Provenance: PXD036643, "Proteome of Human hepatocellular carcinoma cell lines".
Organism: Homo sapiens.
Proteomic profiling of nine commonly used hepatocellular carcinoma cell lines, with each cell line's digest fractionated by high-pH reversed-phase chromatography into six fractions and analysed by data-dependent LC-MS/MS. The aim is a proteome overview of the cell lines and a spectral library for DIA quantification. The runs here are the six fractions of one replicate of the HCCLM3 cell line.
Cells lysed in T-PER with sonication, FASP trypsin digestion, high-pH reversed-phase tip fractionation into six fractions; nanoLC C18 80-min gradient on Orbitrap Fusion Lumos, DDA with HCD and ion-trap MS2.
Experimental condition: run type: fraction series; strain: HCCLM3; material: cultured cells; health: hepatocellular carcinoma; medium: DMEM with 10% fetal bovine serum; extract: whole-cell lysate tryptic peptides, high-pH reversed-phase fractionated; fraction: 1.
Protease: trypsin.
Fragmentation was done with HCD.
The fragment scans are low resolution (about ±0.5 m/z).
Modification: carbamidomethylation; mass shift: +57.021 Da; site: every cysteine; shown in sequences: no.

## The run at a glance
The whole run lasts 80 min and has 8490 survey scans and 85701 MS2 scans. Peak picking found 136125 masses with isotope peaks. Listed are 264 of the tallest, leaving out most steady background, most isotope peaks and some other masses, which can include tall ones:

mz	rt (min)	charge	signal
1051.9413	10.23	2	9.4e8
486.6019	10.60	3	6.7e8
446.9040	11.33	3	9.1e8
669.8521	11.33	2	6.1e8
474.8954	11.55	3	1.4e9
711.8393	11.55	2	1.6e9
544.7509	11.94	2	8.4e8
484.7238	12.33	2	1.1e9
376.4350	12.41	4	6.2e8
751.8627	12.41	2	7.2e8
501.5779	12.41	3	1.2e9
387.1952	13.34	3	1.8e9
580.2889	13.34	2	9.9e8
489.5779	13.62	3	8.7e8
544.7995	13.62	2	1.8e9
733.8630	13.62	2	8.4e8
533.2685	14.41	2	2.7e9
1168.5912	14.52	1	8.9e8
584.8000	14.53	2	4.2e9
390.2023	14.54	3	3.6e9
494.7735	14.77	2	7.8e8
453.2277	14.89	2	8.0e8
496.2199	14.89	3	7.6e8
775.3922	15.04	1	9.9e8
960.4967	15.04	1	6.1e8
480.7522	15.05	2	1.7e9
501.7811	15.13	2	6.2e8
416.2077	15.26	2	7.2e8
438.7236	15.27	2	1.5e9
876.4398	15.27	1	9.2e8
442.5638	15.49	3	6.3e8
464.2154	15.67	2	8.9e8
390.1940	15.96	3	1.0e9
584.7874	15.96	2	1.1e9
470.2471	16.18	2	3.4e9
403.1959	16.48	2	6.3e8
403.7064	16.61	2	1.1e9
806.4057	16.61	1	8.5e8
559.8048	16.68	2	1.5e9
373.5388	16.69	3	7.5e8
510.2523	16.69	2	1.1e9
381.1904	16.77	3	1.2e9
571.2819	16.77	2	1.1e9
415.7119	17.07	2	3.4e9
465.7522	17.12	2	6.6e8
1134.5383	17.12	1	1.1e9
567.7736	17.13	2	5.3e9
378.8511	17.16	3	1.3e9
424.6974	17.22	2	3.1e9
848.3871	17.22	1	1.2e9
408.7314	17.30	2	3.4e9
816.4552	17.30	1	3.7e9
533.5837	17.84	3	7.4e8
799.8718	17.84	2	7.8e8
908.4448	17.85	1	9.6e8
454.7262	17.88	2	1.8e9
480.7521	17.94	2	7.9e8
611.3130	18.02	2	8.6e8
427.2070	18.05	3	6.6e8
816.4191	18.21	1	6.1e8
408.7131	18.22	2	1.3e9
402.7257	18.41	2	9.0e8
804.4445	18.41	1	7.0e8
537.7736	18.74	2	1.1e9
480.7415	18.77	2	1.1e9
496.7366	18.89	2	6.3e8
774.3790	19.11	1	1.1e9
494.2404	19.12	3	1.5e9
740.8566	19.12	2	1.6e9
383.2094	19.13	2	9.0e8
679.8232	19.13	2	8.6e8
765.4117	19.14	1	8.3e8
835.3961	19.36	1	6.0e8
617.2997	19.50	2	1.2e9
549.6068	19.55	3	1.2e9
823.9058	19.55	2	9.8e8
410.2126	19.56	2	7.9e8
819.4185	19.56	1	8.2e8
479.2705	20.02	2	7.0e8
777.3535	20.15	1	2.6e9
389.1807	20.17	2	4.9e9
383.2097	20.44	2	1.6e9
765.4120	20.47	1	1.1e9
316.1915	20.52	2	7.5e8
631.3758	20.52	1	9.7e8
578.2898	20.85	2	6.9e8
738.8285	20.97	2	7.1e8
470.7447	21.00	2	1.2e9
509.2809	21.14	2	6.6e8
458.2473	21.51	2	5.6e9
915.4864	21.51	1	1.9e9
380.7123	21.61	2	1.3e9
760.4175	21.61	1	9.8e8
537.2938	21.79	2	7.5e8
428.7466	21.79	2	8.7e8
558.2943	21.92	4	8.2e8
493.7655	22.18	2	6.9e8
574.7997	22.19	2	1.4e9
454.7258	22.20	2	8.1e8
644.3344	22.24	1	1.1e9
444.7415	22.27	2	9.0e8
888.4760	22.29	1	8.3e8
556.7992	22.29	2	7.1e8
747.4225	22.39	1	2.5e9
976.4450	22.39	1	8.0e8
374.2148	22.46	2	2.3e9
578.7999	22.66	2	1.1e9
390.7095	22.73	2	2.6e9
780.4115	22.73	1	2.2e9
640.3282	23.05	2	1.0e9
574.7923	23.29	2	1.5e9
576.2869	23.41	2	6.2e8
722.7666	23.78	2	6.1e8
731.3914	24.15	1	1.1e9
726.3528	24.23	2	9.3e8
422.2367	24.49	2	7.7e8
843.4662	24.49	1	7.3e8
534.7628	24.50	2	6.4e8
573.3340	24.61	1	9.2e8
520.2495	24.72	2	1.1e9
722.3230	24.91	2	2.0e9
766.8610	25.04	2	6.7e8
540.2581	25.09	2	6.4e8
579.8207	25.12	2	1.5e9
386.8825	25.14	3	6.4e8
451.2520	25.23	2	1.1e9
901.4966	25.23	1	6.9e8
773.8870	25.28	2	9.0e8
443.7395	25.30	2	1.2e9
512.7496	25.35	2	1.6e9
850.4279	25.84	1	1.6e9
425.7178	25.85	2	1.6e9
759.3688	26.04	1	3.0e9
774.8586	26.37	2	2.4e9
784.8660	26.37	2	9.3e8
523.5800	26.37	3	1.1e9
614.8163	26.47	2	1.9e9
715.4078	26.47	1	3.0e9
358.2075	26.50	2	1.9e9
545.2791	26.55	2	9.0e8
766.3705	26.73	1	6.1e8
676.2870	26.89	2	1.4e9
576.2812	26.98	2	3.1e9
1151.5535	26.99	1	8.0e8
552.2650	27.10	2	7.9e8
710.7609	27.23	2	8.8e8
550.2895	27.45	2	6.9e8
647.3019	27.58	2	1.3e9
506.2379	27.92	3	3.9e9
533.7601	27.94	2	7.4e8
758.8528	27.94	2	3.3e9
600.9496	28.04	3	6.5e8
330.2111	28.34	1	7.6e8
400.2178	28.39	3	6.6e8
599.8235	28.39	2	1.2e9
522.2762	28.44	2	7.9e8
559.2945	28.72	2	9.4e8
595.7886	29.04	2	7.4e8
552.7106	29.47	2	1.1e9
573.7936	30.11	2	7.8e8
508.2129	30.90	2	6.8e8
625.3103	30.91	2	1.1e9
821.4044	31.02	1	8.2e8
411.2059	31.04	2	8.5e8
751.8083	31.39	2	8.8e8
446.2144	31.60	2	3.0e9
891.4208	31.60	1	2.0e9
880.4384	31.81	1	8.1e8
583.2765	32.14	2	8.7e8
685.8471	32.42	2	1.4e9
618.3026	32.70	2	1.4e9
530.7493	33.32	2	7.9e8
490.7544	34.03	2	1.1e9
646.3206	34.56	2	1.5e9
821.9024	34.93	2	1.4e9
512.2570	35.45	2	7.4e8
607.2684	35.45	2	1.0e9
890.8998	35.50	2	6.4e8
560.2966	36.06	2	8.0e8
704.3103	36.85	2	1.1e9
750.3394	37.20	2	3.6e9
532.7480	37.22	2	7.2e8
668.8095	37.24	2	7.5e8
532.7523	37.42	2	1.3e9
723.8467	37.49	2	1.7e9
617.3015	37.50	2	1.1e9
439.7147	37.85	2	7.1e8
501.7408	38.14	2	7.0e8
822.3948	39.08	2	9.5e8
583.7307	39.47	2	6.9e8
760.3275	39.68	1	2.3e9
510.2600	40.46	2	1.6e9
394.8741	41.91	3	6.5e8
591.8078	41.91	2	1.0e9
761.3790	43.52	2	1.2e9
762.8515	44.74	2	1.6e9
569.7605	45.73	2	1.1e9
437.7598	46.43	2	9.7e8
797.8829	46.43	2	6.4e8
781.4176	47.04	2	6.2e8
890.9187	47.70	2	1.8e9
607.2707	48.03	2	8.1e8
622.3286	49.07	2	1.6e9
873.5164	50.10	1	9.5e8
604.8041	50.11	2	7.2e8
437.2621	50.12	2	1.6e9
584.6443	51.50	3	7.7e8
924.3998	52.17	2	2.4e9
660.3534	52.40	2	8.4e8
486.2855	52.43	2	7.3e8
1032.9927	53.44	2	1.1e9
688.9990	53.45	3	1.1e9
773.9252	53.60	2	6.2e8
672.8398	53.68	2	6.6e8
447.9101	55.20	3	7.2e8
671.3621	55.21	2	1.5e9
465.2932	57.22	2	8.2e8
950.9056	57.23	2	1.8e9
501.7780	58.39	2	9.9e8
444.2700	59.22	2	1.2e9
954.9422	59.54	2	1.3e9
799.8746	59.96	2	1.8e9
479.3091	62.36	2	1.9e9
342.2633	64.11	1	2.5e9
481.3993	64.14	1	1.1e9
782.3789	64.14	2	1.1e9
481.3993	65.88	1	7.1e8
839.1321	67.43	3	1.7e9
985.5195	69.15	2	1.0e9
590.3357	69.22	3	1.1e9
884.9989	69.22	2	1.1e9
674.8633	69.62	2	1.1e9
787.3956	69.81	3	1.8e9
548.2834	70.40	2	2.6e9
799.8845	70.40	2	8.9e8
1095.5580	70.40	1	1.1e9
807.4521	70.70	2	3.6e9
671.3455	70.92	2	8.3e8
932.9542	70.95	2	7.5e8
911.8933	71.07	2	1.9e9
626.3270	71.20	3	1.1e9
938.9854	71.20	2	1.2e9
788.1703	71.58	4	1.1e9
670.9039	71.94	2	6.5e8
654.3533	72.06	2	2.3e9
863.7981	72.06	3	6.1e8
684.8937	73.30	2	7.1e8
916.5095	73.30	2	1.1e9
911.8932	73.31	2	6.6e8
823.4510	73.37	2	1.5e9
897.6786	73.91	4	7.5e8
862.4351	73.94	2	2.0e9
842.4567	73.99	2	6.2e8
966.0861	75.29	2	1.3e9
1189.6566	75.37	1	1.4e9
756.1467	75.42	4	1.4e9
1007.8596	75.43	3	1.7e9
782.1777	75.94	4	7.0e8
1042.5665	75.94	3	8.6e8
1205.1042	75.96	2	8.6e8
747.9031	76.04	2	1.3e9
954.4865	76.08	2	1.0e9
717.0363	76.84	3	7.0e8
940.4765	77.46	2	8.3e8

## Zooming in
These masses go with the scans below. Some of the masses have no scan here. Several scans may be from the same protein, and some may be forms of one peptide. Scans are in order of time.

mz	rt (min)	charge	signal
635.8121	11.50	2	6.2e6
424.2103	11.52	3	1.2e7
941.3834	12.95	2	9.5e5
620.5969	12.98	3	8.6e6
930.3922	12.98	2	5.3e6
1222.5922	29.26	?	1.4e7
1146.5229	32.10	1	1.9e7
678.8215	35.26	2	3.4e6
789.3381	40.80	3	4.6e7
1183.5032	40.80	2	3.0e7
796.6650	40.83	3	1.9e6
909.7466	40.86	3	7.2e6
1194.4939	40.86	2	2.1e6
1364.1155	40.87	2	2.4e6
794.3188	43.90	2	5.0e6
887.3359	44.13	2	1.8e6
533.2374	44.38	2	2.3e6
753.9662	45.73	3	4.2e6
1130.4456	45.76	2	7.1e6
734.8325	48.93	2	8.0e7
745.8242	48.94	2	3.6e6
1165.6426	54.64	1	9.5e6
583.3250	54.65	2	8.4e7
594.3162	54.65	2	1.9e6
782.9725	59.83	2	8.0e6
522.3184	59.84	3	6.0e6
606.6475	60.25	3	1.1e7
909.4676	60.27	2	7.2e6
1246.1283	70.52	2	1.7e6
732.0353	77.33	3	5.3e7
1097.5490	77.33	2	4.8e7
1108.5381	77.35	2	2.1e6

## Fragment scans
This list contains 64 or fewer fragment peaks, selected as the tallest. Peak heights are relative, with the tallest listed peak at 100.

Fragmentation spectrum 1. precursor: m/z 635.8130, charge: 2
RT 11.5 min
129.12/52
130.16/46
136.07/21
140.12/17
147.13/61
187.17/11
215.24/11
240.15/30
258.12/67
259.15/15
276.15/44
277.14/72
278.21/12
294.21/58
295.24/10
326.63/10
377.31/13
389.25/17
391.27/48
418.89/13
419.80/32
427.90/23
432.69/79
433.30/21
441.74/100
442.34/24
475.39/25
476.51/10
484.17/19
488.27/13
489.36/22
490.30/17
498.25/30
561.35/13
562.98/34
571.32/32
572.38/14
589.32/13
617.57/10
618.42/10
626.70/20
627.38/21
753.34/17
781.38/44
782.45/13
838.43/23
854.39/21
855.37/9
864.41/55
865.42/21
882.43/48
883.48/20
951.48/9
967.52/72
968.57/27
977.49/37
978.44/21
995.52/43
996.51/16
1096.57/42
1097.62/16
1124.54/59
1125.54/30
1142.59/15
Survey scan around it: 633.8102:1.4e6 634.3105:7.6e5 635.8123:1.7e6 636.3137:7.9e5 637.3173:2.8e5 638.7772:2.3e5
Likeliest peptide: HRPTCETLEK
Confidence in the match: secure
Lower-ranked matches: -
Source protein: Dynamin-binding protein (DNMBP, Q6XZF7)
Ions assigned: 441.74 -> b7²⁺, 277.14 -> b2-NH3, 147.13 -> y1, 1124.54 -> b9, 294.21 -> b2, 864.41 -> b7-H2O, 129.12 -> y1-H2O, 391.27 -> b3, 882.43 -> b7, 276.15 -> y2, 781.38 -> b6, 995.52 -> b8, 977.49 -> y8, 562.98 -> b9²⁺, 498.25 -> b8²⁺, 1125.54 -> b9 13C, 475.39 -> b4-NH3, 489.36 -> y8²⁺ or b8-H2O²⁺, 854.39 -> a7, 883.48 -> b7 13C, 626.70 -> precursor-H2O²⁺, 389.25 -> y3, 490.30 -> y4, 753.34 -> a6, 996.51 -> b8 13C, 782.45 -> b6 13C, 476.51 -> b4-NH3 13C

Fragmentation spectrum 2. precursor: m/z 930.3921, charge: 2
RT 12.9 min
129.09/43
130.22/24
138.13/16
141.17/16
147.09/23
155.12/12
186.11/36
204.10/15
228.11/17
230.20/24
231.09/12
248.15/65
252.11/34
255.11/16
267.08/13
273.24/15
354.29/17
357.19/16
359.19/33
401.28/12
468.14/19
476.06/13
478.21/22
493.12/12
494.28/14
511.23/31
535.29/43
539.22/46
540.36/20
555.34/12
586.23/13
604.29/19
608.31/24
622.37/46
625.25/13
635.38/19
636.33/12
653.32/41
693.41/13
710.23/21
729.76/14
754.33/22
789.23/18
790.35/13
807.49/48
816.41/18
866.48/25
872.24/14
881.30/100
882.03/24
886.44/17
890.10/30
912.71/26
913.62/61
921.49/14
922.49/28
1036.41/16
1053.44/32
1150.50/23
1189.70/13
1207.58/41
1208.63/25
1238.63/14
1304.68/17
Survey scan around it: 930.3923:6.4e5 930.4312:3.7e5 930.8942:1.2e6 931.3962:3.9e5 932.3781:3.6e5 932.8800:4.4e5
Likeliest peptide: ANSEHNGPMDGQSGTETK
Confidence in the match: secure
Lower-ranked matches: -
Source protein: Heat shock 70 kDa protein 4L (HSPA4L, O95757)
Ions assigned: 248.15 -> y2, 807.49 -> y8, 539.22 -> b5, 622.37 -> y6, 535.29 -> y5, 129.09 -> y1-H2O, 1207.58 -> y12, 653.32 -> b6, 186.11 -> b2, 359.19 -> y3-H2O, 1053.44 -> y10, 511.23 -> a5, 922.49 -> y9, 1208.63 -> y12 13C, 230.20 -> y2-H2O, 1150.50 -> y11, 147.09 -> y1, 478.21 -> y4, 710.23 -> b7, 540.36 -> b5 13C, 604.29 -> y6-H2O or y12²⁺, 635.38 -> b6-H2O, 255.11 -> b3-H2O, 1036.41 -> b10-NH3 or y10-NH3, 273.24 -> b3, 921.49 -> precursor-H2O²⁺, 729.76 -> y14²⁺, 1238.63 -> b12, 625.25 -> a6, 693.41 -> b7-NH3

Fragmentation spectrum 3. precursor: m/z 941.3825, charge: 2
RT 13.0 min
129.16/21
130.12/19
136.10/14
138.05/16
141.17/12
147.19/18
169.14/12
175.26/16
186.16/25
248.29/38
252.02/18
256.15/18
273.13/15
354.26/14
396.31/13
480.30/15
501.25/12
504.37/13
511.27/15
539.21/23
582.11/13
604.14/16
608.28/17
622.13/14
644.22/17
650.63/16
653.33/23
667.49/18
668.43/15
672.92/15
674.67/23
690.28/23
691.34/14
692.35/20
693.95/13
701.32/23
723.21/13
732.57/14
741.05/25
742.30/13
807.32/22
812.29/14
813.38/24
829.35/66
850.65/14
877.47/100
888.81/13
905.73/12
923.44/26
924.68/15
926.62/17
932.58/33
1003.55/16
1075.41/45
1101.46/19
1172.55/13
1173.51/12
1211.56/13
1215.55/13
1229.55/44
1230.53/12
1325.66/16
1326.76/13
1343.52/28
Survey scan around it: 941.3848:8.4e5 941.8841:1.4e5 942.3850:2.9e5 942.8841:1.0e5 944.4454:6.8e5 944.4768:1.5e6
Likeliest peptide: unknown

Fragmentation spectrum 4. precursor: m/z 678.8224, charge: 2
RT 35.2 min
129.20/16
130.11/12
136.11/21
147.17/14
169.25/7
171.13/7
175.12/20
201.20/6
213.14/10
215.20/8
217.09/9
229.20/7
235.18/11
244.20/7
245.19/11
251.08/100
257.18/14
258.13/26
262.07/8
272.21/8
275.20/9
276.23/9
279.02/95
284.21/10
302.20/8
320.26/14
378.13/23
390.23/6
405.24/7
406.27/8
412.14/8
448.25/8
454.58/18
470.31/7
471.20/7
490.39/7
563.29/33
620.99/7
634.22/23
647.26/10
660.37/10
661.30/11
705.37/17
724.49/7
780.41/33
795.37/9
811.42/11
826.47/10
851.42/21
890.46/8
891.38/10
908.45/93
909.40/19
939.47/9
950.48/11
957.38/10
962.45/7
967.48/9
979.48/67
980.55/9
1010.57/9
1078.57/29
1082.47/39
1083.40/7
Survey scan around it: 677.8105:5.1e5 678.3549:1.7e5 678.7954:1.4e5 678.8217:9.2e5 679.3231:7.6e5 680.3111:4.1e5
Likeliest peptide: DYVAPTANLDQK with a sodium ion in place of a proton (+21.982 Da); the site is not settled
Confidence in the match: probable
Lower-ranked matches: -
Source protein: Staphylococcal nuclease domain-containing protein 1 (SND1, Q7KZF4)
Ions assigned: 251.08 -> a2, 279.02 -> b2, 908.45 -> y8, 979.48 -> y9, 1082.47 -> b10, 1078.57 -> y10, 258.13 -> y2-NH3, 378.13 -> b3, 136.11 -> imm. Y, 909.40 -> y8 13C, 257.18 -> y2-H2O, 147.17 -> y1, 811.42 -> y7, 891.38 -> y8-NH3, 647.26 -> b6, 980.55 -> y9 13C, 275.20 -> y2, 890.46 -> y8-H2O, 412.14 -> y3, 406.27 -> y7²⁺, 262.07 -> b2-NH3, 962.45 -> y9-NH3, 490.39 -> y9²⁺, 1083.40 -> b10 13C

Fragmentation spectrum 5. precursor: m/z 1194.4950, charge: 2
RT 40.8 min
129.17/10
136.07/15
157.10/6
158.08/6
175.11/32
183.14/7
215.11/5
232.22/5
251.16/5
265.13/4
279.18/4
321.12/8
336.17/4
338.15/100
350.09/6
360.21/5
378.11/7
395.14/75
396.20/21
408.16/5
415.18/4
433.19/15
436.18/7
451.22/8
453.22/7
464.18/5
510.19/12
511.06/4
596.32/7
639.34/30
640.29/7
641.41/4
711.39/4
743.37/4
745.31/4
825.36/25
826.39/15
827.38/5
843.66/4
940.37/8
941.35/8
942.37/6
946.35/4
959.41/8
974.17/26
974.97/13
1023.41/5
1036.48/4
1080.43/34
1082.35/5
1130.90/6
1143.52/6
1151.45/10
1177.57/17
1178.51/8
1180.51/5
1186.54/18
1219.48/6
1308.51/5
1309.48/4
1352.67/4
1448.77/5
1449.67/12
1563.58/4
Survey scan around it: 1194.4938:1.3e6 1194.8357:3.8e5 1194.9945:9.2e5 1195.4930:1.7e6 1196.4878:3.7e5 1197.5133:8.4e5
Likeliest peptide: KVVDYSQFQESDDADEDYGR and a sodium ion in place of a proton (+21.982 Da), position not fixed by the fragments
Confidence in the match: probable
Lower-ranked matches: -
Source protein: Nuclear ubiquitous casein and cyclin-dependent kinase substrate 1 (NUCKS1, Q9H1E3)
Ions assigned: 395.14 -> y3, 1080.43 -> y18²⁺, 175.11 -> y1, 639.34 -> y5, 825.36 -> y7 or b7-NH3, 396.20 -> y3 13C, 136.07 -> imm. Y, 510.19 -> y4, 940.37 -> y8, 640.29 -> y5 13C, 436.18 -> a4, 378.11 -> y3-NH3, 158.08 -> y1-NH3, 157.10 -> y1-H2O, 1448.77 -> b12, 464.18 -> b4, 232.22 -> y2, 215.11 -> y2-NH3, 511.06 -> y4 13C, 1563.58 -> b13

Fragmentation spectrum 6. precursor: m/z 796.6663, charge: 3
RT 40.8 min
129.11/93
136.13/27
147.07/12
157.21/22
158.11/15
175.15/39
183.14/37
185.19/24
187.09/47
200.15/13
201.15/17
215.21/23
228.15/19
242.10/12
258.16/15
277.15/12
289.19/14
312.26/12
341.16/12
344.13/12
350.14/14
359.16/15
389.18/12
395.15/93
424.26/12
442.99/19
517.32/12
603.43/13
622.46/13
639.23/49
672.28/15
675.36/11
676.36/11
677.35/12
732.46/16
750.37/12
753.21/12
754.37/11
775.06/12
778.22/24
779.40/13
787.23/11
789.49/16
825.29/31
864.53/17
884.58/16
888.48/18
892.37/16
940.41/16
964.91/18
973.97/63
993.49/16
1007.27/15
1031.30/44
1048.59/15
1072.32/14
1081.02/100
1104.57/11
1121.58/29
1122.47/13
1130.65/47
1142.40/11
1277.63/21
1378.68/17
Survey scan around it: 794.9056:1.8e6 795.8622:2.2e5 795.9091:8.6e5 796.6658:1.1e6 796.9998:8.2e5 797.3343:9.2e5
Same neutral mass as scan 5, in a different charge state and at about the same time. A modification may sit on another residue here, which would move the fragments between the two sites. The peaks in common include scan 5's y1, y3, y5 and y8.
Likeliest peptide: KVVDYSQFQESDDADEDYGR with a sodium ion in place of a proton (+21.982 Da); the site is not settled
Confidence in the match: probable
Lower-ranked matches: -
Source protein: Nuclear ubiquitous casein and cyclin-dependent kinase substrate 1 (NUCKS1, Q9H1E3)
Ions assigned: 1081.02 -> y18²⁺, 395.15 -> y3, 973.97 -> y16²⁺, 639.23 -> y5, 1130.65 -> y19²⁺, 1031.30 -> y17²⁺, 175.15 -> y1, 825.29 -> y7, 1121.58 -> y19-H2O²⁺, 136.13 -> imm. Y, 228.15 -> b2, 964.91 -> y16-H2O²⁺, 892.37 -> y15²⁺, 940.41 -> y8, 200.15 -> a2, 424.26 -> b4-H2O, 1142.40 -> y10, 675.36 -> b6-NH3

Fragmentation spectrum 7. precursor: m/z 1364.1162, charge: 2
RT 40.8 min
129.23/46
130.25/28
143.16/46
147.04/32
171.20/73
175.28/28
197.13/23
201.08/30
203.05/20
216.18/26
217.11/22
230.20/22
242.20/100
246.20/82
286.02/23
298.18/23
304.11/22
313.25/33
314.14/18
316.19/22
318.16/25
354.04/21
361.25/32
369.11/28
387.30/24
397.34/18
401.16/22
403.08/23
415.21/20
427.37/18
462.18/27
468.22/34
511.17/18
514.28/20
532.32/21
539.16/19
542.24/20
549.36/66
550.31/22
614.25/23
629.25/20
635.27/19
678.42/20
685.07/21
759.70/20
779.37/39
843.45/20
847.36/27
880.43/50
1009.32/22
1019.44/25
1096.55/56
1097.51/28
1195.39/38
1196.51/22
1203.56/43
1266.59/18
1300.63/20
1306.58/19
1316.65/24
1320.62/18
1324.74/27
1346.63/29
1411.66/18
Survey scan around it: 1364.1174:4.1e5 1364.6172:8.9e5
Likeliest peptide: GLAAEDSGGDSKDLSEVSETTESTDVK
Confidence in the match: secure
Lower-ranked matches: -
Source protein: N-alpha-acetyltransferase 10 (NAA10, P41227)
Ions assigned: 242.20 -> b3, 246.20 -> y2, 171.20 -> b2, 549.36 -> y5, 1096.55 -> y10, 880.43 -> y8, 143.16 -> a2, 129.23 -> y1-H2O, 1203.56 -> b13, 779.37 -> y7, 313.25 -> b4, 147.04 -> y1, 361.25 -> y3, 1097.51 -> y10 13C, 1324.74 -> y12, 462.18 -> y4, 1316.65 -> b14, 550.31 -> y5 13C, 532.32 -> y5-NH3, 678.42 -> y6, 1306.58 -> y12-H2O, 1411.66 -> y13

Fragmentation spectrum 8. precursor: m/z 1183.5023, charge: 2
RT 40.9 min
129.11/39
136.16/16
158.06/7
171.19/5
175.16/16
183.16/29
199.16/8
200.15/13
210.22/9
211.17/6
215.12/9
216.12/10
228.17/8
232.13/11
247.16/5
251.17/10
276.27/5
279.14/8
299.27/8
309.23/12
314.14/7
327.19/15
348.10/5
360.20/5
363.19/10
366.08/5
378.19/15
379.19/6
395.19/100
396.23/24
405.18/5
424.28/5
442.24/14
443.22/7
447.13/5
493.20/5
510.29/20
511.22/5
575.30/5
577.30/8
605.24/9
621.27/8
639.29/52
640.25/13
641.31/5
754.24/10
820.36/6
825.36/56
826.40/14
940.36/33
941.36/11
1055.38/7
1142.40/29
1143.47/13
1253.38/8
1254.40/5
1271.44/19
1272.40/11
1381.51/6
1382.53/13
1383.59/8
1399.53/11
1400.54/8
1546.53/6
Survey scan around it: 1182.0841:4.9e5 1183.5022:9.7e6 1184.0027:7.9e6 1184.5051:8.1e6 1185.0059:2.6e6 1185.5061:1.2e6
Compared with scan 5, the neutral mass is about 21.99 Da lighter. The peaks in common include scan 5's y1, y2, y3, y4, y5 and y8. Moved by the same mass: that scan's b4 to 442.24.
Likeliest peptide: KVVDYSQFQESDDADEDYGR
Confidence in the match: secure
Lower-ranked matches: -
Source protein: Nuclear ubiquitous casein and cyclin-dependent kinase substrate 1 (NUCKS1, Q9H1E3)
Ions assigned: 395.19 -> y3, 825.36 -> y7, 639.29 -> y5, 940.36 -> y8, 1142.40 -> y10, 396.23 -> y3 13C, 510.29 -> y4, 1271.44 -> y11, 136.16 -> imm. Y, 175.16 -> y1, 378.19 -> y3-NH3, 327.19 -> b3, 826.40 -> y7 13C, 442.24 -> b4, 1382.53 -> y12-NH3, 1143.47 -> y10 13C, 640.25 -> y5 13C, 200.15 -> a2, 309.23 -> b3-H2O, 232.13 -> y2, 941.36 -> y8 13C, 1399.53 -> y12, 1272.40 -> y11 13C, 754.24 -> y6, 215.12 -> y2-NH3, 210.22 -> b2-H2O, 605.24 -> b5, 1253.38 -> y11-H2O, 299.27 -> a3, 577.30 -> a5, 228.17 -> b2, 621.27 -> y5-H2O, 1383.59 -> y12-NH3 13C, 1400.54 -> y12 13C, 1055.38 -> y9, 158.06 -> y1-NH3, 1546.53 -> y13, 1381.51 -> y12-H2O, 820.36 -> b7, 424.28 -> b4-H2O, 511.22 -> y4 13C, 493.20 -> y4-NH3

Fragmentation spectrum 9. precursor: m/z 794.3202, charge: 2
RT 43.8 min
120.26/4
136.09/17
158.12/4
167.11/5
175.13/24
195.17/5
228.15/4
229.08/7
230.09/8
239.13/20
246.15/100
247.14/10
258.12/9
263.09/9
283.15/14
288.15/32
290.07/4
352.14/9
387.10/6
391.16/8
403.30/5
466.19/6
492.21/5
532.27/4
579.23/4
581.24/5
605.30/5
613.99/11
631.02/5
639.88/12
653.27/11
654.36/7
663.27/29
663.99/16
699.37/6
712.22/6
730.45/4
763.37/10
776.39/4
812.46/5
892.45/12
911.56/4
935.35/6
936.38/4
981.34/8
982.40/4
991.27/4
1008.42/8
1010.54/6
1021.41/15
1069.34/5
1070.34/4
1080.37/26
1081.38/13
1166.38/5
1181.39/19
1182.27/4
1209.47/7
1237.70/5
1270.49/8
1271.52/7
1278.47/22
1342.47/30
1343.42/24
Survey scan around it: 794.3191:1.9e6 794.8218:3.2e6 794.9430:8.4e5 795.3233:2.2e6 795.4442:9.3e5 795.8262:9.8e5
Likeliest peptide: FDVPGDENAEMDAR with a sodium ion in place of a proton (+21.982 Da) (unlocalised)
Confidence in the match: probable
Lower-ranked matches: -
Source protein: Ras GTPase-activating-like protein IQGAP1 (IQGAP1, P46940)
Ions assigned: 246.15 -> y2, 1342.47 -> b12, 663.27 -> y12²⁺, 1343.42 -> b12 13C, 175.13 -> y1, 653.27 -> b6, 613.99 -> y11²⁺, 263.09 -> b2, 229.08 -> y2-NH3, 935.35 -> y8, 492.21 -> y4, 158.12 -> y1-NH3, 936.38 -> y8 13C, 228.15 -> y2-H2O

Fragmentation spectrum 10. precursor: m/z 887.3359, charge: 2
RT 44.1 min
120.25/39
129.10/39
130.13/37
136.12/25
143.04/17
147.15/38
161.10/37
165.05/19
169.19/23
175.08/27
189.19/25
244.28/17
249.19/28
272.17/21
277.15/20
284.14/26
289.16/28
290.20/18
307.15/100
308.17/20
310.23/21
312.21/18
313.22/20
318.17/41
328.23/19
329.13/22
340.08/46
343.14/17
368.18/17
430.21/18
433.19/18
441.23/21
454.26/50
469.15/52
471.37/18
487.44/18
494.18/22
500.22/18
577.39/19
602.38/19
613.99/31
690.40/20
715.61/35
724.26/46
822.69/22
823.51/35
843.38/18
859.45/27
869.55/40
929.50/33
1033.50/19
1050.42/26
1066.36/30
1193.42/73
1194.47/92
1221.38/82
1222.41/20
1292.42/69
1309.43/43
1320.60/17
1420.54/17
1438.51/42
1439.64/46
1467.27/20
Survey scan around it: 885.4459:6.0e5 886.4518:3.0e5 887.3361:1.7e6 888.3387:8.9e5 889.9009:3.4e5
Likeliest peptide: TSFEDGSGECEVFCK and a sodium ion in place of a proton (+21.982 Da), position not fixed by the fragments
Confidence in the match: probable
Lower-ranked matches: -
Source protein: Heat shock 70 kDa protein 4L (HSPA4L, O95757)
Ions assigned: 307.15 -> y2, 1194.47 -> y10, 1221.38 -> b11, 1292.42 -> y11-NH3 or a12, 454.26 -> y3, 724.26 -> b7, 1439.64 -> y12 13C, 1309.43 -> y11, 1438.51 -> y12, 318.17 -> b3-H2O, 129.10 -> y1-H2O, 120.25 -> imm. F, 147.15 -> y1, 161.10 -> a2, 289.16 -> y2-H2O, 1050.42 -> y8, 189.19 -> b2, 1222.41 -> b11 13C, 1320.60 -> b12, 1420.54 -> y12-H2O

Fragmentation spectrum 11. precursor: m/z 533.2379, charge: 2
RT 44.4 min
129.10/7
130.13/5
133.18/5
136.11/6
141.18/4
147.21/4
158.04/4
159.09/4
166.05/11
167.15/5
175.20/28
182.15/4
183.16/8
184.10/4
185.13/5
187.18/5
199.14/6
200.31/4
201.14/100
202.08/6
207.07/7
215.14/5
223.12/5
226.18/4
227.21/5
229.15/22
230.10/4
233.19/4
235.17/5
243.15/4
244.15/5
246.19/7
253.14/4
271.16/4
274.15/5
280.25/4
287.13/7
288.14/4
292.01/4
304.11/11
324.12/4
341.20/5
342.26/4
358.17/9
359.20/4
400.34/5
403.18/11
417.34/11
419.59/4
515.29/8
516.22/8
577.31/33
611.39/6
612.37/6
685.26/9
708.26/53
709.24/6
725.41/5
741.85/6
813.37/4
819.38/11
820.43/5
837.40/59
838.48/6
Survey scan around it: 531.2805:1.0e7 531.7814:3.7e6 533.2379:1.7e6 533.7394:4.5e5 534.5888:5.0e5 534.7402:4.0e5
Likeliest peptide: DLEMCIER
Confidence in the match: secure
Lower-ranked matches: -
Source protein: Dynamin-binding protein (DNMBP, Q6XZF7)
Ions assigned: 201.14 -> a2, 837.40 -> y6, 708.26 -> y5, 577.31 -> y4, 175.20 -> y1, 229.15 -> b2, 417.34 -> y3, 819.38 -> y6-H2O, 304.11 -> y2, 358.17 -> b3, 287.13 -> y2-NH3, 838.48 -> y6 13C, 709.24 -> y5 13C, 400.34 -> y3-NH3

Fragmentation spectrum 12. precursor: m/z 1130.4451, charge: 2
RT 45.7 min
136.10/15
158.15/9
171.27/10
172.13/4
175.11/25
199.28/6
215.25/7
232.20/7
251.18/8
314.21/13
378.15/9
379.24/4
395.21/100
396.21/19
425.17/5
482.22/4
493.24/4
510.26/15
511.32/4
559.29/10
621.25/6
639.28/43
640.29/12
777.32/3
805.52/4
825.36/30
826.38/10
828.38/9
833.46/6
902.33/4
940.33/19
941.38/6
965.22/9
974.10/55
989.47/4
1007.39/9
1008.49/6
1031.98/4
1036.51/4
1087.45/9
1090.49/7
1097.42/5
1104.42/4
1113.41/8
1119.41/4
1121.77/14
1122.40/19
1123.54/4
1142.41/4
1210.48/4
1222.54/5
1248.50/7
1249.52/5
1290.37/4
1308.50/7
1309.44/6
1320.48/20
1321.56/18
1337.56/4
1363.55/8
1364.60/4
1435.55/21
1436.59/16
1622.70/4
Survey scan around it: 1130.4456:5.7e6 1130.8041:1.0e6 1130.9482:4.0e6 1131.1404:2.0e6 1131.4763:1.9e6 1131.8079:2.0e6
Against scan 5, this peptide measures about 128.10 Da lighter. The peaks in common include that scan's y1, y2, y3, y4, y5 and y8. Shifted by that mass: scan 5's b12 to 1320.48 (b11 here), b13 to 1435.55 (b12 here).
Likeliest peptide: VVDYSQFQESDDADEDYGR with a sodium ion in place of a proton (+21.982 Da) (unlocalised)
Confidence in the match: probable
Lower-ranked matches: -
Source protein: Nuclear ubiquitous casein and cyclin-dependent kinase substrate 1 (NUCKS1, Q9H1E3)
Ions assigned: 395.21 -> y3, 974.10 -> y16²⁺, 639.28 -> y5, 825.36 -> y7, 175.11 -> y1, 1435.55 -> b12, 1320.48 -> b11, 1122.40 -> precursor-NH3²⁺, 396.21 -> y3 13C, 940.33 -> y8, 1321.56 -> b11 13C, 1436.59 -> b12 13C, 510.26 -> y4, 136.10 -> imm. Y, 1121.77 -> precursor-H2O²⁺, 314.21 -> b3, 640.29 -> y5 13C, 171.27 -> a2, 826.38 -> y7 13C, 158.15 -> y1-NH3, 378.15 -> y3-NH3, 232.20 -> y2, 215.25 -> y2-NH3, 1090.49 -> a9, 199.28 -> b2, 941.38 -> y8 13C, 621.25 -> y5-H2O, 511.32 -> y4 13C, 493.24 -> y4-NH3, 1142.41 -> y10

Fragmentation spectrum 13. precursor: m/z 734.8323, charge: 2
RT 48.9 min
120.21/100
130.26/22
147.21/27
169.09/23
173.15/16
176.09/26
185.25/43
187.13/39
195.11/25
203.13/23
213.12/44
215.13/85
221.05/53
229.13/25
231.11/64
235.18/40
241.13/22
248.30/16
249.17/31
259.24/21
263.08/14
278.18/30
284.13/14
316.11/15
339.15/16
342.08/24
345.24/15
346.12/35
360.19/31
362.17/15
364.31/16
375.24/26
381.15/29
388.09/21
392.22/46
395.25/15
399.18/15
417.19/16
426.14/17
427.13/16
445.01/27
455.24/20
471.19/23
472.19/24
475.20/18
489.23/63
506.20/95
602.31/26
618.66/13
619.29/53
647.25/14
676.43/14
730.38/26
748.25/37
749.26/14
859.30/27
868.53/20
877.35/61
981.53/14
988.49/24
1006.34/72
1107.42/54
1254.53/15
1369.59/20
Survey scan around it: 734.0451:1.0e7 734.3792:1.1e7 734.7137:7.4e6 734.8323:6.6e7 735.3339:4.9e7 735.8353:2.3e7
Likeliest peptide: VDFTEEEINNMK
Confidence in the match: secure
Lower-ranked matches: -
Source protein: Ras GTPase-activating-like protein IQGAP1 (IQGAP1, P46940)
Ions assigned: 120.21 -> imm. F, 506.20 -> y4, 215.13 -> b2, 1006.34 -> y8, 877.35 -> y7, 1107.42 -> y9, 619.29 -> y5, 392.22 -> y3, 187.13 -> a2, 748.25 -> y6, 278.18 -> y2, 445.01 -> b4-H2O, 147.21 -> y1, 859.30 -> y7-H2O, 730.38 -> y6-H2O, 602.31 -> y5-NH3, 988.49 -> y8-H2O, 1369.59 -> y11, 1254.53 -> y10, 362.17 -> b3, 749.26 -> y6 13C

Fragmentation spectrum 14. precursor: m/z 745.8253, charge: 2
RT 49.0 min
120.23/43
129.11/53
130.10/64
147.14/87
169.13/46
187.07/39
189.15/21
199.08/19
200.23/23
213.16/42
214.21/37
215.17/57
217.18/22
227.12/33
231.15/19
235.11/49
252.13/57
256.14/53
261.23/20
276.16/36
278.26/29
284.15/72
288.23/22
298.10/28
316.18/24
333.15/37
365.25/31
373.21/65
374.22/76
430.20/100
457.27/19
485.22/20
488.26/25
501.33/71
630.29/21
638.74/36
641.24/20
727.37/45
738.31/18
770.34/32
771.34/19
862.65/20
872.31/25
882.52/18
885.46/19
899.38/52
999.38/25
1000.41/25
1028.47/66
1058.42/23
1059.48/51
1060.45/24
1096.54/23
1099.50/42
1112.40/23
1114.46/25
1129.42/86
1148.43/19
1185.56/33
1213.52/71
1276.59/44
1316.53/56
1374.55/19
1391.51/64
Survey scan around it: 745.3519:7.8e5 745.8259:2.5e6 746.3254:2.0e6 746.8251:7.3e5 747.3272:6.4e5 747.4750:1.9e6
Against scan 13, the neutral mass is about 21.99 Da heavier. Recurring here: that scan's b2, y1 and y2. Shifted by that mass: scan 13's y6 to 770.34, y7 to 899.38, y8 to 1028.47, y9 to 1129.42, y10 to 1276.59.
Likeliest peptide: VDFTEEEINNMK + a sodium ion in place of a proton (+21.982 Da) (site open)
Confidence in the match: probable
Lower-ranked matches: -
Source protein: Ras GTPase-activating-like protein IQGAP1 (IQGAP1, P46940)
Ions assigned: 147.14 -> y1, 1129.42 -> y9, 374.22 -> y3-H2O, 1213.52 -> b10, 1028.47 -> y8, 1391.51 -> y11, 215.17 -> b2, 129.11 -> y1-H2O, 899.38 -> y7, 1276.59 -> y10, 120.23 -> imm. F, 1099.50 -> b9, 187.07 -> a2, 638.74 -> y10²⁺, 770.34 -> y6, 278.26 -> y2, 488.26 -> y4-H2O, 872.31 -> b7, 1112.40 -> y9-NH3, 261.23 -> y2-NH3, 1374.55 -> y11-NH3, 771.34 -> y6 13C

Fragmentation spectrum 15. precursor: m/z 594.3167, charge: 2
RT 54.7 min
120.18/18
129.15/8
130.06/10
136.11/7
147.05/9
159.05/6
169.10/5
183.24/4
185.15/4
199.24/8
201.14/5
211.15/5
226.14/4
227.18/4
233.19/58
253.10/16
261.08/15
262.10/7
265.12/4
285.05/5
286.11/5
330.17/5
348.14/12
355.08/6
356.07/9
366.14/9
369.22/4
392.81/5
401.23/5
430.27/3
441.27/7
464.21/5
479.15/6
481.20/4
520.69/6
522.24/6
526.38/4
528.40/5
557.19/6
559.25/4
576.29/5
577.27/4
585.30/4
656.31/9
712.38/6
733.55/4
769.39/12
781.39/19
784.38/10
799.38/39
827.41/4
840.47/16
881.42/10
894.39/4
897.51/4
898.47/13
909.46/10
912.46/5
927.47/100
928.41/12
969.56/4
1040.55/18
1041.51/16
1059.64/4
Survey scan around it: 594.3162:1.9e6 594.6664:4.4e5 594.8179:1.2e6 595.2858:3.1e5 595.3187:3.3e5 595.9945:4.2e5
Likeliest peptide: not identified

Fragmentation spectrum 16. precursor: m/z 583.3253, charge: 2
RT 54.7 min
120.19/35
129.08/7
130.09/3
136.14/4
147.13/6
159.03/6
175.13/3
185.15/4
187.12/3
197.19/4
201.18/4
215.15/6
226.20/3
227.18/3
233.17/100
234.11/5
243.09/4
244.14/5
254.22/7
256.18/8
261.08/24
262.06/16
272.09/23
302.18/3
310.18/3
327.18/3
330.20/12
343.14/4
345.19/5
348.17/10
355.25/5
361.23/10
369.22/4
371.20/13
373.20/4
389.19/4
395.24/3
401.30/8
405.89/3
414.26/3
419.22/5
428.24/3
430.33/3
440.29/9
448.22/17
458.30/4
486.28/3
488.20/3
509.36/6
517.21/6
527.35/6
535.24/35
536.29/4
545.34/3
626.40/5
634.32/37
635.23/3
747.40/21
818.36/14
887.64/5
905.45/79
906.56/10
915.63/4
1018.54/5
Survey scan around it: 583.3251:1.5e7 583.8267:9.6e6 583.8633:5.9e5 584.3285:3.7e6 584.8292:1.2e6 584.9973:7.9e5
Likeliest peptide: FLSAIVSSVDK
Confidence in the match: secure
Lower-ranked matches: -
Source protein: Ras GTPase-activating-like protein IQGAP1 (IQGAP1, P46940)
Ions assigned: 233.17 -> a2, 905.45 -> y9, 634.32 -> y6, 535.24 -> y5, 261.08 -> b2, 747.40 -> y7, 448.22 -> y4, 818.36 -> y8, 330.20 -> b3-H2O, 906.56 -> y9 13C, 348.17 -> b3, 361.23 -> y3, 129.08 -> y1-H2O, 147.13 -> y1, 517.21 -> y5-H2O, 1018.54 -> y10, 419.22 -> b4, 536.29 -> y5 13C, 343.14 -> y3-H2O, 243.09 -> b2-H2O, 635.23 -> y6 13C

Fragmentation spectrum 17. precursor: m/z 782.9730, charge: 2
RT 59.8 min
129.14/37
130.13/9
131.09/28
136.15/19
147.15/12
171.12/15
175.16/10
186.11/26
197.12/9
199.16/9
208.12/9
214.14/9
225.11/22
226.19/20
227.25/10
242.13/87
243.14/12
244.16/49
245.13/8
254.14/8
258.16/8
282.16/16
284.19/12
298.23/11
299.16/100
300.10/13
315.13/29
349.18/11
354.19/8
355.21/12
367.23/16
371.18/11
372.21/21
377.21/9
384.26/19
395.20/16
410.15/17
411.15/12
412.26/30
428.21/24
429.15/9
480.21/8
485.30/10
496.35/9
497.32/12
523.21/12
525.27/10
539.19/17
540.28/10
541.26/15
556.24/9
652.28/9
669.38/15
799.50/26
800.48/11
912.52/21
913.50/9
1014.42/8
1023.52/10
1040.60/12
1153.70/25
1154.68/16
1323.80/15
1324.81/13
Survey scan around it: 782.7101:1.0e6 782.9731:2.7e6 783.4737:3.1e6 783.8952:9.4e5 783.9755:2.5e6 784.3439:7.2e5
Likeliest peptide: LQGILQLGQELKPK
Confidence in the match: secure
Lower-ranked matches: -
Source protein: Huntingtin-interacting protein 1-related protein (HIP1R, O75146)
Ions assigned: 299.16 -> b3, 242.13 -> b2, 244.16 -> y2, 129.14 -> y1-H2O, 412.26 -> b4, 799.50 -> y7, 1153.70 -> y10, 225.11 -> b2-NH3, 372.21 -> y3, 912.52 -> y8, 384.26 -> a4, 395.20 -> b4-NH3, 282.16 -> b3-NH3, 1154.68 -> y10 13C, 1323.80 -> y12, 1324.81 -> y12 13C, 1040.60 -> y9, 355.21 -> y3-NH3, 147.15 -> y1, 497.32 -> a5, 800.48 -> y7 13C, 525.27 -> b5, 485.30 -> y4, 214.14 -> a2, 913.50 -> y8 13C, 354.19 -> y3-H2O

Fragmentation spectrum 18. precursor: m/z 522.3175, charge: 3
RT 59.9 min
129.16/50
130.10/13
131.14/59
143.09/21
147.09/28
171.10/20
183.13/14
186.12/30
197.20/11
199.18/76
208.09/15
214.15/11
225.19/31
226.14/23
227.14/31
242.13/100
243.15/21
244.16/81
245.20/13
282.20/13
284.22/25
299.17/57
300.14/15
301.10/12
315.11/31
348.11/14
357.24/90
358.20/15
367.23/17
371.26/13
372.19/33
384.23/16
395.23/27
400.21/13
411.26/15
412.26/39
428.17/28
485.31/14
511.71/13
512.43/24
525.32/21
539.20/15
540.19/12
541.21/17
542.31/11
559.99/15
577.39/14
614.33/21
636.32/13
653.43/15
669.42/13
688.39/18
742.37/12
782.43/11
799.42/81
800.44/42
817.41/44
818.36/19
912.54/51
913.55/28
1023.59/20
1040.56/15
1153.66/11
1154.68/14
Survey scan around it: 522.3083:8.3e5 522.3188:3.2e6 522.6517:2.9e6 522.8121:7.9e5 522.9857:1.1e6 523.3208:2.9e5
Same neutral mass as scan 17, in a different charge state and at about the same time. The peaks in common include that scan's y1, y2, y3, y4, y7, y8, y9 and y10.
Likeliest peptide: LQGILQLGQELKPK
Confidence in the match: secure
Lower-ranked matches: -
Source protein: Huntingtin-interacting protein 1-related protein (HIP1R, O75146)
Ions assigned: 242.13 -> b2, 244.16 -> y2, 799.42 -> y7, 299.17 -> b3, 912.54 -> y8, 129.16 -> y1-H2O, 800.44 -> y7 13C, 412.26 -> b4 or b8²⁺, 372.19 -> y3, 227.14 -> y2-NH3, 147.09 -> y1, 913.55 -> y8 13C, 395.23 -> b4-NH3, 614.33 -> y5, 525.32 -> b5, 1023.59 -> y9-NH3, 384.23 -> a4 or b7²⁺, 653.43 -> b6, 1040.56 -> y9, 485.31 -> y4, 577.39 -> y10²⁺, 400.21 -> y7²⁺, 636.32 -> b6-NH3, 742.37 -> y6, 782.43 -> y7-NH3, 1153.66 -> y10, 214.15 -> a2

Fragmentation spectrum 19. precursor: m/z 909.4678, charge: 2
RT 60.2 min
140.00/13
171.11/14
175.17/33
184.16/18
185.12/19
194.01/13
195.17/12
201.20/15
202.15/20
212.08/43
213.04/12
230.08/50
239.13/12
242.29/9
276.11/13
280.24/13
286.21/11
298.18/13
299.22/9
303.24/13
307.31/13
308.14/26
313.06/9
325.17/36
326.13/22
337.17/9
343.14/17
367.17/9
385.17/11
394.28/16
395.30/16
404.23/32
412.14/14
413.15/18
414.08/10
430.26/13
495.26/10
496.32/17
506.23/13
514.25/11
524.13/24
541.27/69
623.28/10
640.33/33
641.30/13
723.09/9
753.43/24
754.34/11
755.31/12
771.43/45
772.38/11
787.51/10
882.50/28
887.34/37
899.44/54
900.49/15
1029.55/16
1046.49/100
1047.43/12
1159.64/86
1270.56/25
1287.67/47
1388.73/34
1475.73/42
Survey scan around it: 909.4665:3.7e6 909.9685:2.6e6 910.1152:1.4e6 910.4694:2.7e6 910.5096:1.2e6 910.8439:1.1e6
Likeliest peptide: QTLSTQLFQMVHTQR
Confidence in the match: secure
Lower-ranked matches: -
Source protein: Arfaptin-1 (ARFIP1, P53367)
Ions assigned: 1046.49 -> y8, 1159.64 -> y9, 541.27 -> y4, 899.44 -> y7, 230.08 -> b2, 1287.67 -> y10, 771.43 -> y6, 212.08 -> b2-H2O, 1475.73 -> y12, 325.17 -> b3-H2O, 1388.73 -> y11, 640.33 -> y5, 175.17 -> y1, 404.23 -> y3, 753.43 -> y6-H2O, 202.15 -> a2, 413.15 -> b4-NH3, 343.14 -> b3, 1029.55 -> b9-H2O, 412.14 -> b4-H2O, 430.26 -> b4, 303.24 -> y2, 1047.43 -> y8 13C, 755.31 -> b7-NH3, 286.21 -> y2-NH3, 514.25 -> b5-NH3, 623.28 -> y5-NH3

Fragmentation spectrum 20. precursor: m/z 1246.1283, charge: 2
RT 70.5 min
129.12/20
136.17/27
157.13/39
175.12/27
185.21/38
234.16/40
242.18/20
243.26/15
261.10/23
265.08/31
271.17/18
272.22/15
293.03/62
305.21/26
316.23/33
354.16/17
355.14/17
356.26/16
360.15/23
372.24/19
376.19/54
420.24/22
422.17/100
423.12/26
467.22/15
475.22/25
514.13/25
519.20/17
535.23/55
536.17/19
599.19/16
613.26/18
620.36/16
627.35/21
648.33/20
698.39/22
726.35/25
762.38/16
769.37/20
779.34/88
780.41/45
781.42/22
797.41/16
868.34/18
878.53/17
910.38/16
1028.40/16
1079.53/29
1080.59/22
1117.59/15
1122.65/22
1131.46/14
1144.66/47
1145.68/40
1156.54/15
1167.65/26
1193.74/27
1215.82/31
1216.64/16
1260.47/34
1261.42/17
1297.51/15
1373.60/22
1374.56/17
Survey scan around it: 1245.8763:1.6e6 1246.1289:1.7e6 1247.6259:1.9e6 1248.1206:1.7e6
Likeliest peptide: YEELIVCSHEIAASTAQLVAASK with an M+1 precursor
Confidence in the match: secure
Lower-ranked matches: -
Source protein: Huntingtin-interacting protein 1-related protein (HIP1R, O75146)
Ions assigned: 422.17 -> b3, 293.03 -> b2, 535.23 -> b4, 376.19 -> y4, 234.16 -> y2, 1260.47 -> b10, 265.08 -> a2, 305.21 -> y3, 423.12 -> b3 13C, 475.22 -> y5, 698.39 -> y7-H2O, 1373.60 -> b11, 769.37 -> y8-H2O, 648.33 -> b5, 129.12 -> y1-H2O, 536.17 -> b4 13C, 1374.56 -> b11 13C, 1261.42 -> b10 13C, 620.36 -> a5, 1117.59 -> y12, 1131.46 -> b9

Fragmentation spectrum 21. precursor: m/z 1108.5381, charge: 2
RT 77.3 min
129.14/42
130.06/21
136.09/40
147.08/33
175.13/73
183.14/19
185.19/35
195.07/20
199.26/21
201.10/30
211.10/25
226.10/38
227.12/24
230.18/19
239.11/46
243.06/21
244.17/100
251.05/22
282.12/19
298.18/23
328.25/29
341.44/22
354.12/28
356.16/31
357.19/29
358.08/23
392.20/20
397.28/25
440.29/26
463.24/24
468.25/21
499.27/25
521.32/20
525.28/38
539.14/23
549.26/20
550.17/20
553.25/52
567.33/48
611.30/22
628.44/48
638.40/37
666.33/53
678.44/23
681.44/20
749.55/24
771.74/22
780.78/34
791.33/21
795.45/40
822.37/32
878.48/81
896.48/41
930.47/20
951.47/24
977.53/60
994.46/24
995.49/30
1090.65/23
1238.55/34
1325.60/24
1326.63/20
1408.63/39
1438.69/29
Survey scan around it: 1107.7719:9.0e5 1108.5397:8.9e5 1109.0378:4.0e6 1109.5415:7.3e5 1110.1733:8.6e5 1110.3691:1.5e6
Likeliest peptide: HTDNVIQWLNAMDEIGLPK, carrying a sodium ion in place of a proton (+21.982 Da) at an undetermined site
Confidence in the match: probable
Lower-ranked matches: -
Source protein: Ras GTPase-activating-like protein IQGAP1 (IQGAP1, P46940)
Ions assigned: 244.17 -> y2, 977.53 -> b8-NH3, 567.33 -> b5, 239.11 -> b2, 129.14 -> y1-H2O, 1408.63 -> y12, 226.10 -> y2-H2O, 147.08 -> y1, 995.49 -> y9, 354.12 -> b3, 211.10 -> a2, 397.28 -> y4-NH3, 994.46 -> b8, 678.44 -> y6, 791.33 -> b7-NH3, 468.25 -> b4, 550.17 -> b5-NH3, 549.26 -> b5-H2O, 930.47 -> b16²⁺

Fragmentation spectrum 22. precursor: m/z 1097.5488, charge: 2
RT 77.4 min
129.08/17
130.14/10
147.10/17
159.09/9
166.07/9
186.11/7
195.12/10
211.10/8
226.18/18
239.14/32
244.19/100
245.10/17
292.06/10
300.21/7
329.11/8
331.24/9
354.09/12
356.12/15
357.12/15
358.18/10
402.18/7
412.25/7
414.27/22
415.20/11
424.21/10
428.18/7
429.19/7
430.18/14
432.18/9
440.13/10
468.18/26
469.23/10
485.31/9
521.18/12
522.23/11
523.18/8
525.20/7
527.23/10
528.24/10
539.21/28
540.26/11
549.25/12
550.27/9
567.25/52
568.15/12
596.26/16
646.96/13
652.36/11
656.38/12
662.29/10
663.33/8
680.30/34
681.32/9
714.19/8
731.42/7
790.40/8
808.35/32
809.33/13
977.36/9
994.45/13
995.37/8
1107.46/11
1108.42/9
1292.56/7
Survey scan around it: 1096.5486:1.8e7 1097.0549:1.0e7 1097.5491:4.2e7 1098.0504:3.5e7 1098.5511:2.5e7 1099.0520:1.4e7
Relative to scan 21, this peptide measures about 21.98 Da lighter. The peaks in common include scan 21's b2, b3, b4, b5, b8, y1 and y2. Shifted by that mass: that scan's y6 to 656.38.
Likeliest peptide: HTDNVIQWLNAMDEIGLPK
Confidence in the match: secure
Lower-ranked matches: -
Source protein: Ras GTPase-activating-like protein IQGAP1 (IQGAP1, P46940)
Ions assigned: 244.19 -> y2, 567.25 -> b5, 680.30 -> b6, 239.14 -> b2, 808.35 -> b7, 539.21 -> a5, 468.18 -> b4, 414.27 -> y4, 226.18 -> y2-H2O, 129.08 -> y1-H2O, 147.10 -> y1, 357.12 -> y3, 809.33 -> b7 13C, 994.45 -> b8, 646.96 -> b11²⁺, 354.09 -> b3, 656.38 -> y6, 568.15 -> b5 13C, 549.25 -> b5-H2O, 652.36 -> a6, 1107.46 -> b9, 440.13 -> a4, 527.23 -> y5, 662.29 -> b6-H2O, 469.23 -> b4 13C, 159.09 -> imm. W, 1108.42 -> b9 13C, 681.32 -> b6 13C, 977.36 -> b8-NH3, 995.37 -> b8 13C, 790.40 -> b7-H2O, 211.10 -> a2, 1292.56 -> b11

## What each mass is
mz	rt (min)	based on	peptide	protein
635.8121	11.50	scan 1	HRPTCETLEK	DNMBP
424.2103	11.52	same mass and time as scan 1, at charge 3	HRPTCETLEK	DNMBP
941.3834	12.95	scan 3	unassigned	-
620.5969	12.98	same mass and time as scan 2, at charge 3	ANSEHNGPMDGQSGTETK	HSPA4L
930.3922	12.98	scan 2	ANSEHNGPMDGQSGTETK	HSPA4L
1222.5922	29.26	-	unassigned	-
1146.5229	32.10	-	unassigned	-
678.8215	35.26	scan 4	DYVAPTANLDQK with a sodium ion in place of a proton (+21.982 Da); the site is not settled	SND1
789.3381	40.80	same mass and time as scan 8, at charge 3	KVVDYSQFQESDDADEDYGR	NUCKS1
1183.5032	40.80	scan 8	KVVDYSQFQESDDADEDYGR	NUCKS1
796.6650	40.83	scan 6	KVVDYSQFQESDDADEDYGR and a sodium ion in place of a proton (+21.982 Da), position not fixed by the fragments	NUCKS1
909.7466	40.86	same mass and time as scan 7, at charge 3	GLAAEDSGGDSKDLSEVSETTESTDVK	NAA10
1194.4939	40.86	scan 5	KVVDYSQFQESDDADEDYGR + a sodium ion in place of a proton (+21.982 Da) (site open)	NUCKS1
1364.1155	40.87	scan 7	GLAAEDSGGDSKDLSEVSETTESTDVK	NAA10
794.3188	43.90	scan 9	FDVPGDENAEMDAR with a sodium ion in place of a proton (+21.982 Da); the site is not settled	IQGAP1
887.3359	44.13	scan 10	TSFEDGSGECEVFCK with a sodium ion in place of a proton (+21.982 Da) (unlocalised)	HSPA4L
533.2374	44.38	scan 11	DLEMCIER	DNMBP
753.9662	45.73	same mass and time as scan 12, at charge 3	VVDYSQFQESDDADEDYGR + a sodium ion in place of a proton (+21.982 Da) (site open)	NUCKS1
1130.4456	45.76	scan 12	VVDYSQFQESDDADEDYGR plus a sodium ion in place of a proton (+21.982 Da), site not determined	NUCKS1
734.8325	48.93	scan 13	VDFTEEEINNMK	IQGAP1
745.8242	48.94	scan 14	VDFTEEEINNMK with a sodium ion in place of a proton (+21.982 Da) (unlocalised)	IQGAP1
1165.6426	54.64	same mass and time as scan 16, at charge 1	FLSAIVSSVDK	IQGAP1
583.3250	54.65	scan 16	FLSAIVSSVDK	IQGAP1
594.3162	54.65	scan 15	unassigned	-
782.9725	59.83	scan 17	LQGILQLGQELKPK	HIP1R
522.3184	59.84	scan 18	LQGILQLGQELKPK	HIP1R
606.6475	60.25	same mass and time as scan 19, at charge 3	QTLSTQLFQMVHTQR	ARFIP1
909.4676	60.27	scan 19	QTLSTQLFQMVHTQR	ARFIP1
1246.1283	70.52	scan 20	YEELIVCSHEIAASTAQLVAASK with an M+1 precursor	HIP1R
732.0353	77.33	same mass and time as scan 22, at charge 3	HTDNVIQWLNAMDEIGLPK	IQGAP1
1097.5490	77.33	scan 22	HTDNVIQWLNAMDEIGLPK	IQGAP1
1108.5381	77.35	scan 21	HTDNVIQWLNAMDEIGLPK, carrying a sodium ion in place of a proton (+21.982 Da) at an undetermined site	IQGAP1

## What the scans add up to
- Scans 1 and 11: 2 peptides of Dynamin-binding protein (DNMBP, Q6XZF7). These scans cover residues 666-675 and 802-809 of its 1577 residues.
- Scans 2 and 10: 2 peptides of Heat shock 70 kDa protein 4L (HSPA4L, O95757). These scans cover residues 408-422 and 802-819 of its 839 residues.
- Scans 5, 6, 8 and 12: 2 peptides of Nuclear ubiquitous casein and cyclin-dependent kinase substrate 1 (NUCKS1, Q9H1E3). These scans cover residues 9-28 of its 243 residues.
- Scans 9, 13, 14, 16, 21 and 22: 4 peptides of Ras GTPase-activating-like protein IQGAP1 (IQGAP1, P46940). These scans cover residues 112-130, 175-186, 1145-1155 and 1369-1382 of its 1657 residues.
- Scans 17, 18 and 20: 2 peptides of Huntingtin-interacting protein 1-related protein (HIP1R, O75146). These scans cover residues 757-770 and 900-922 of its 1068 residues.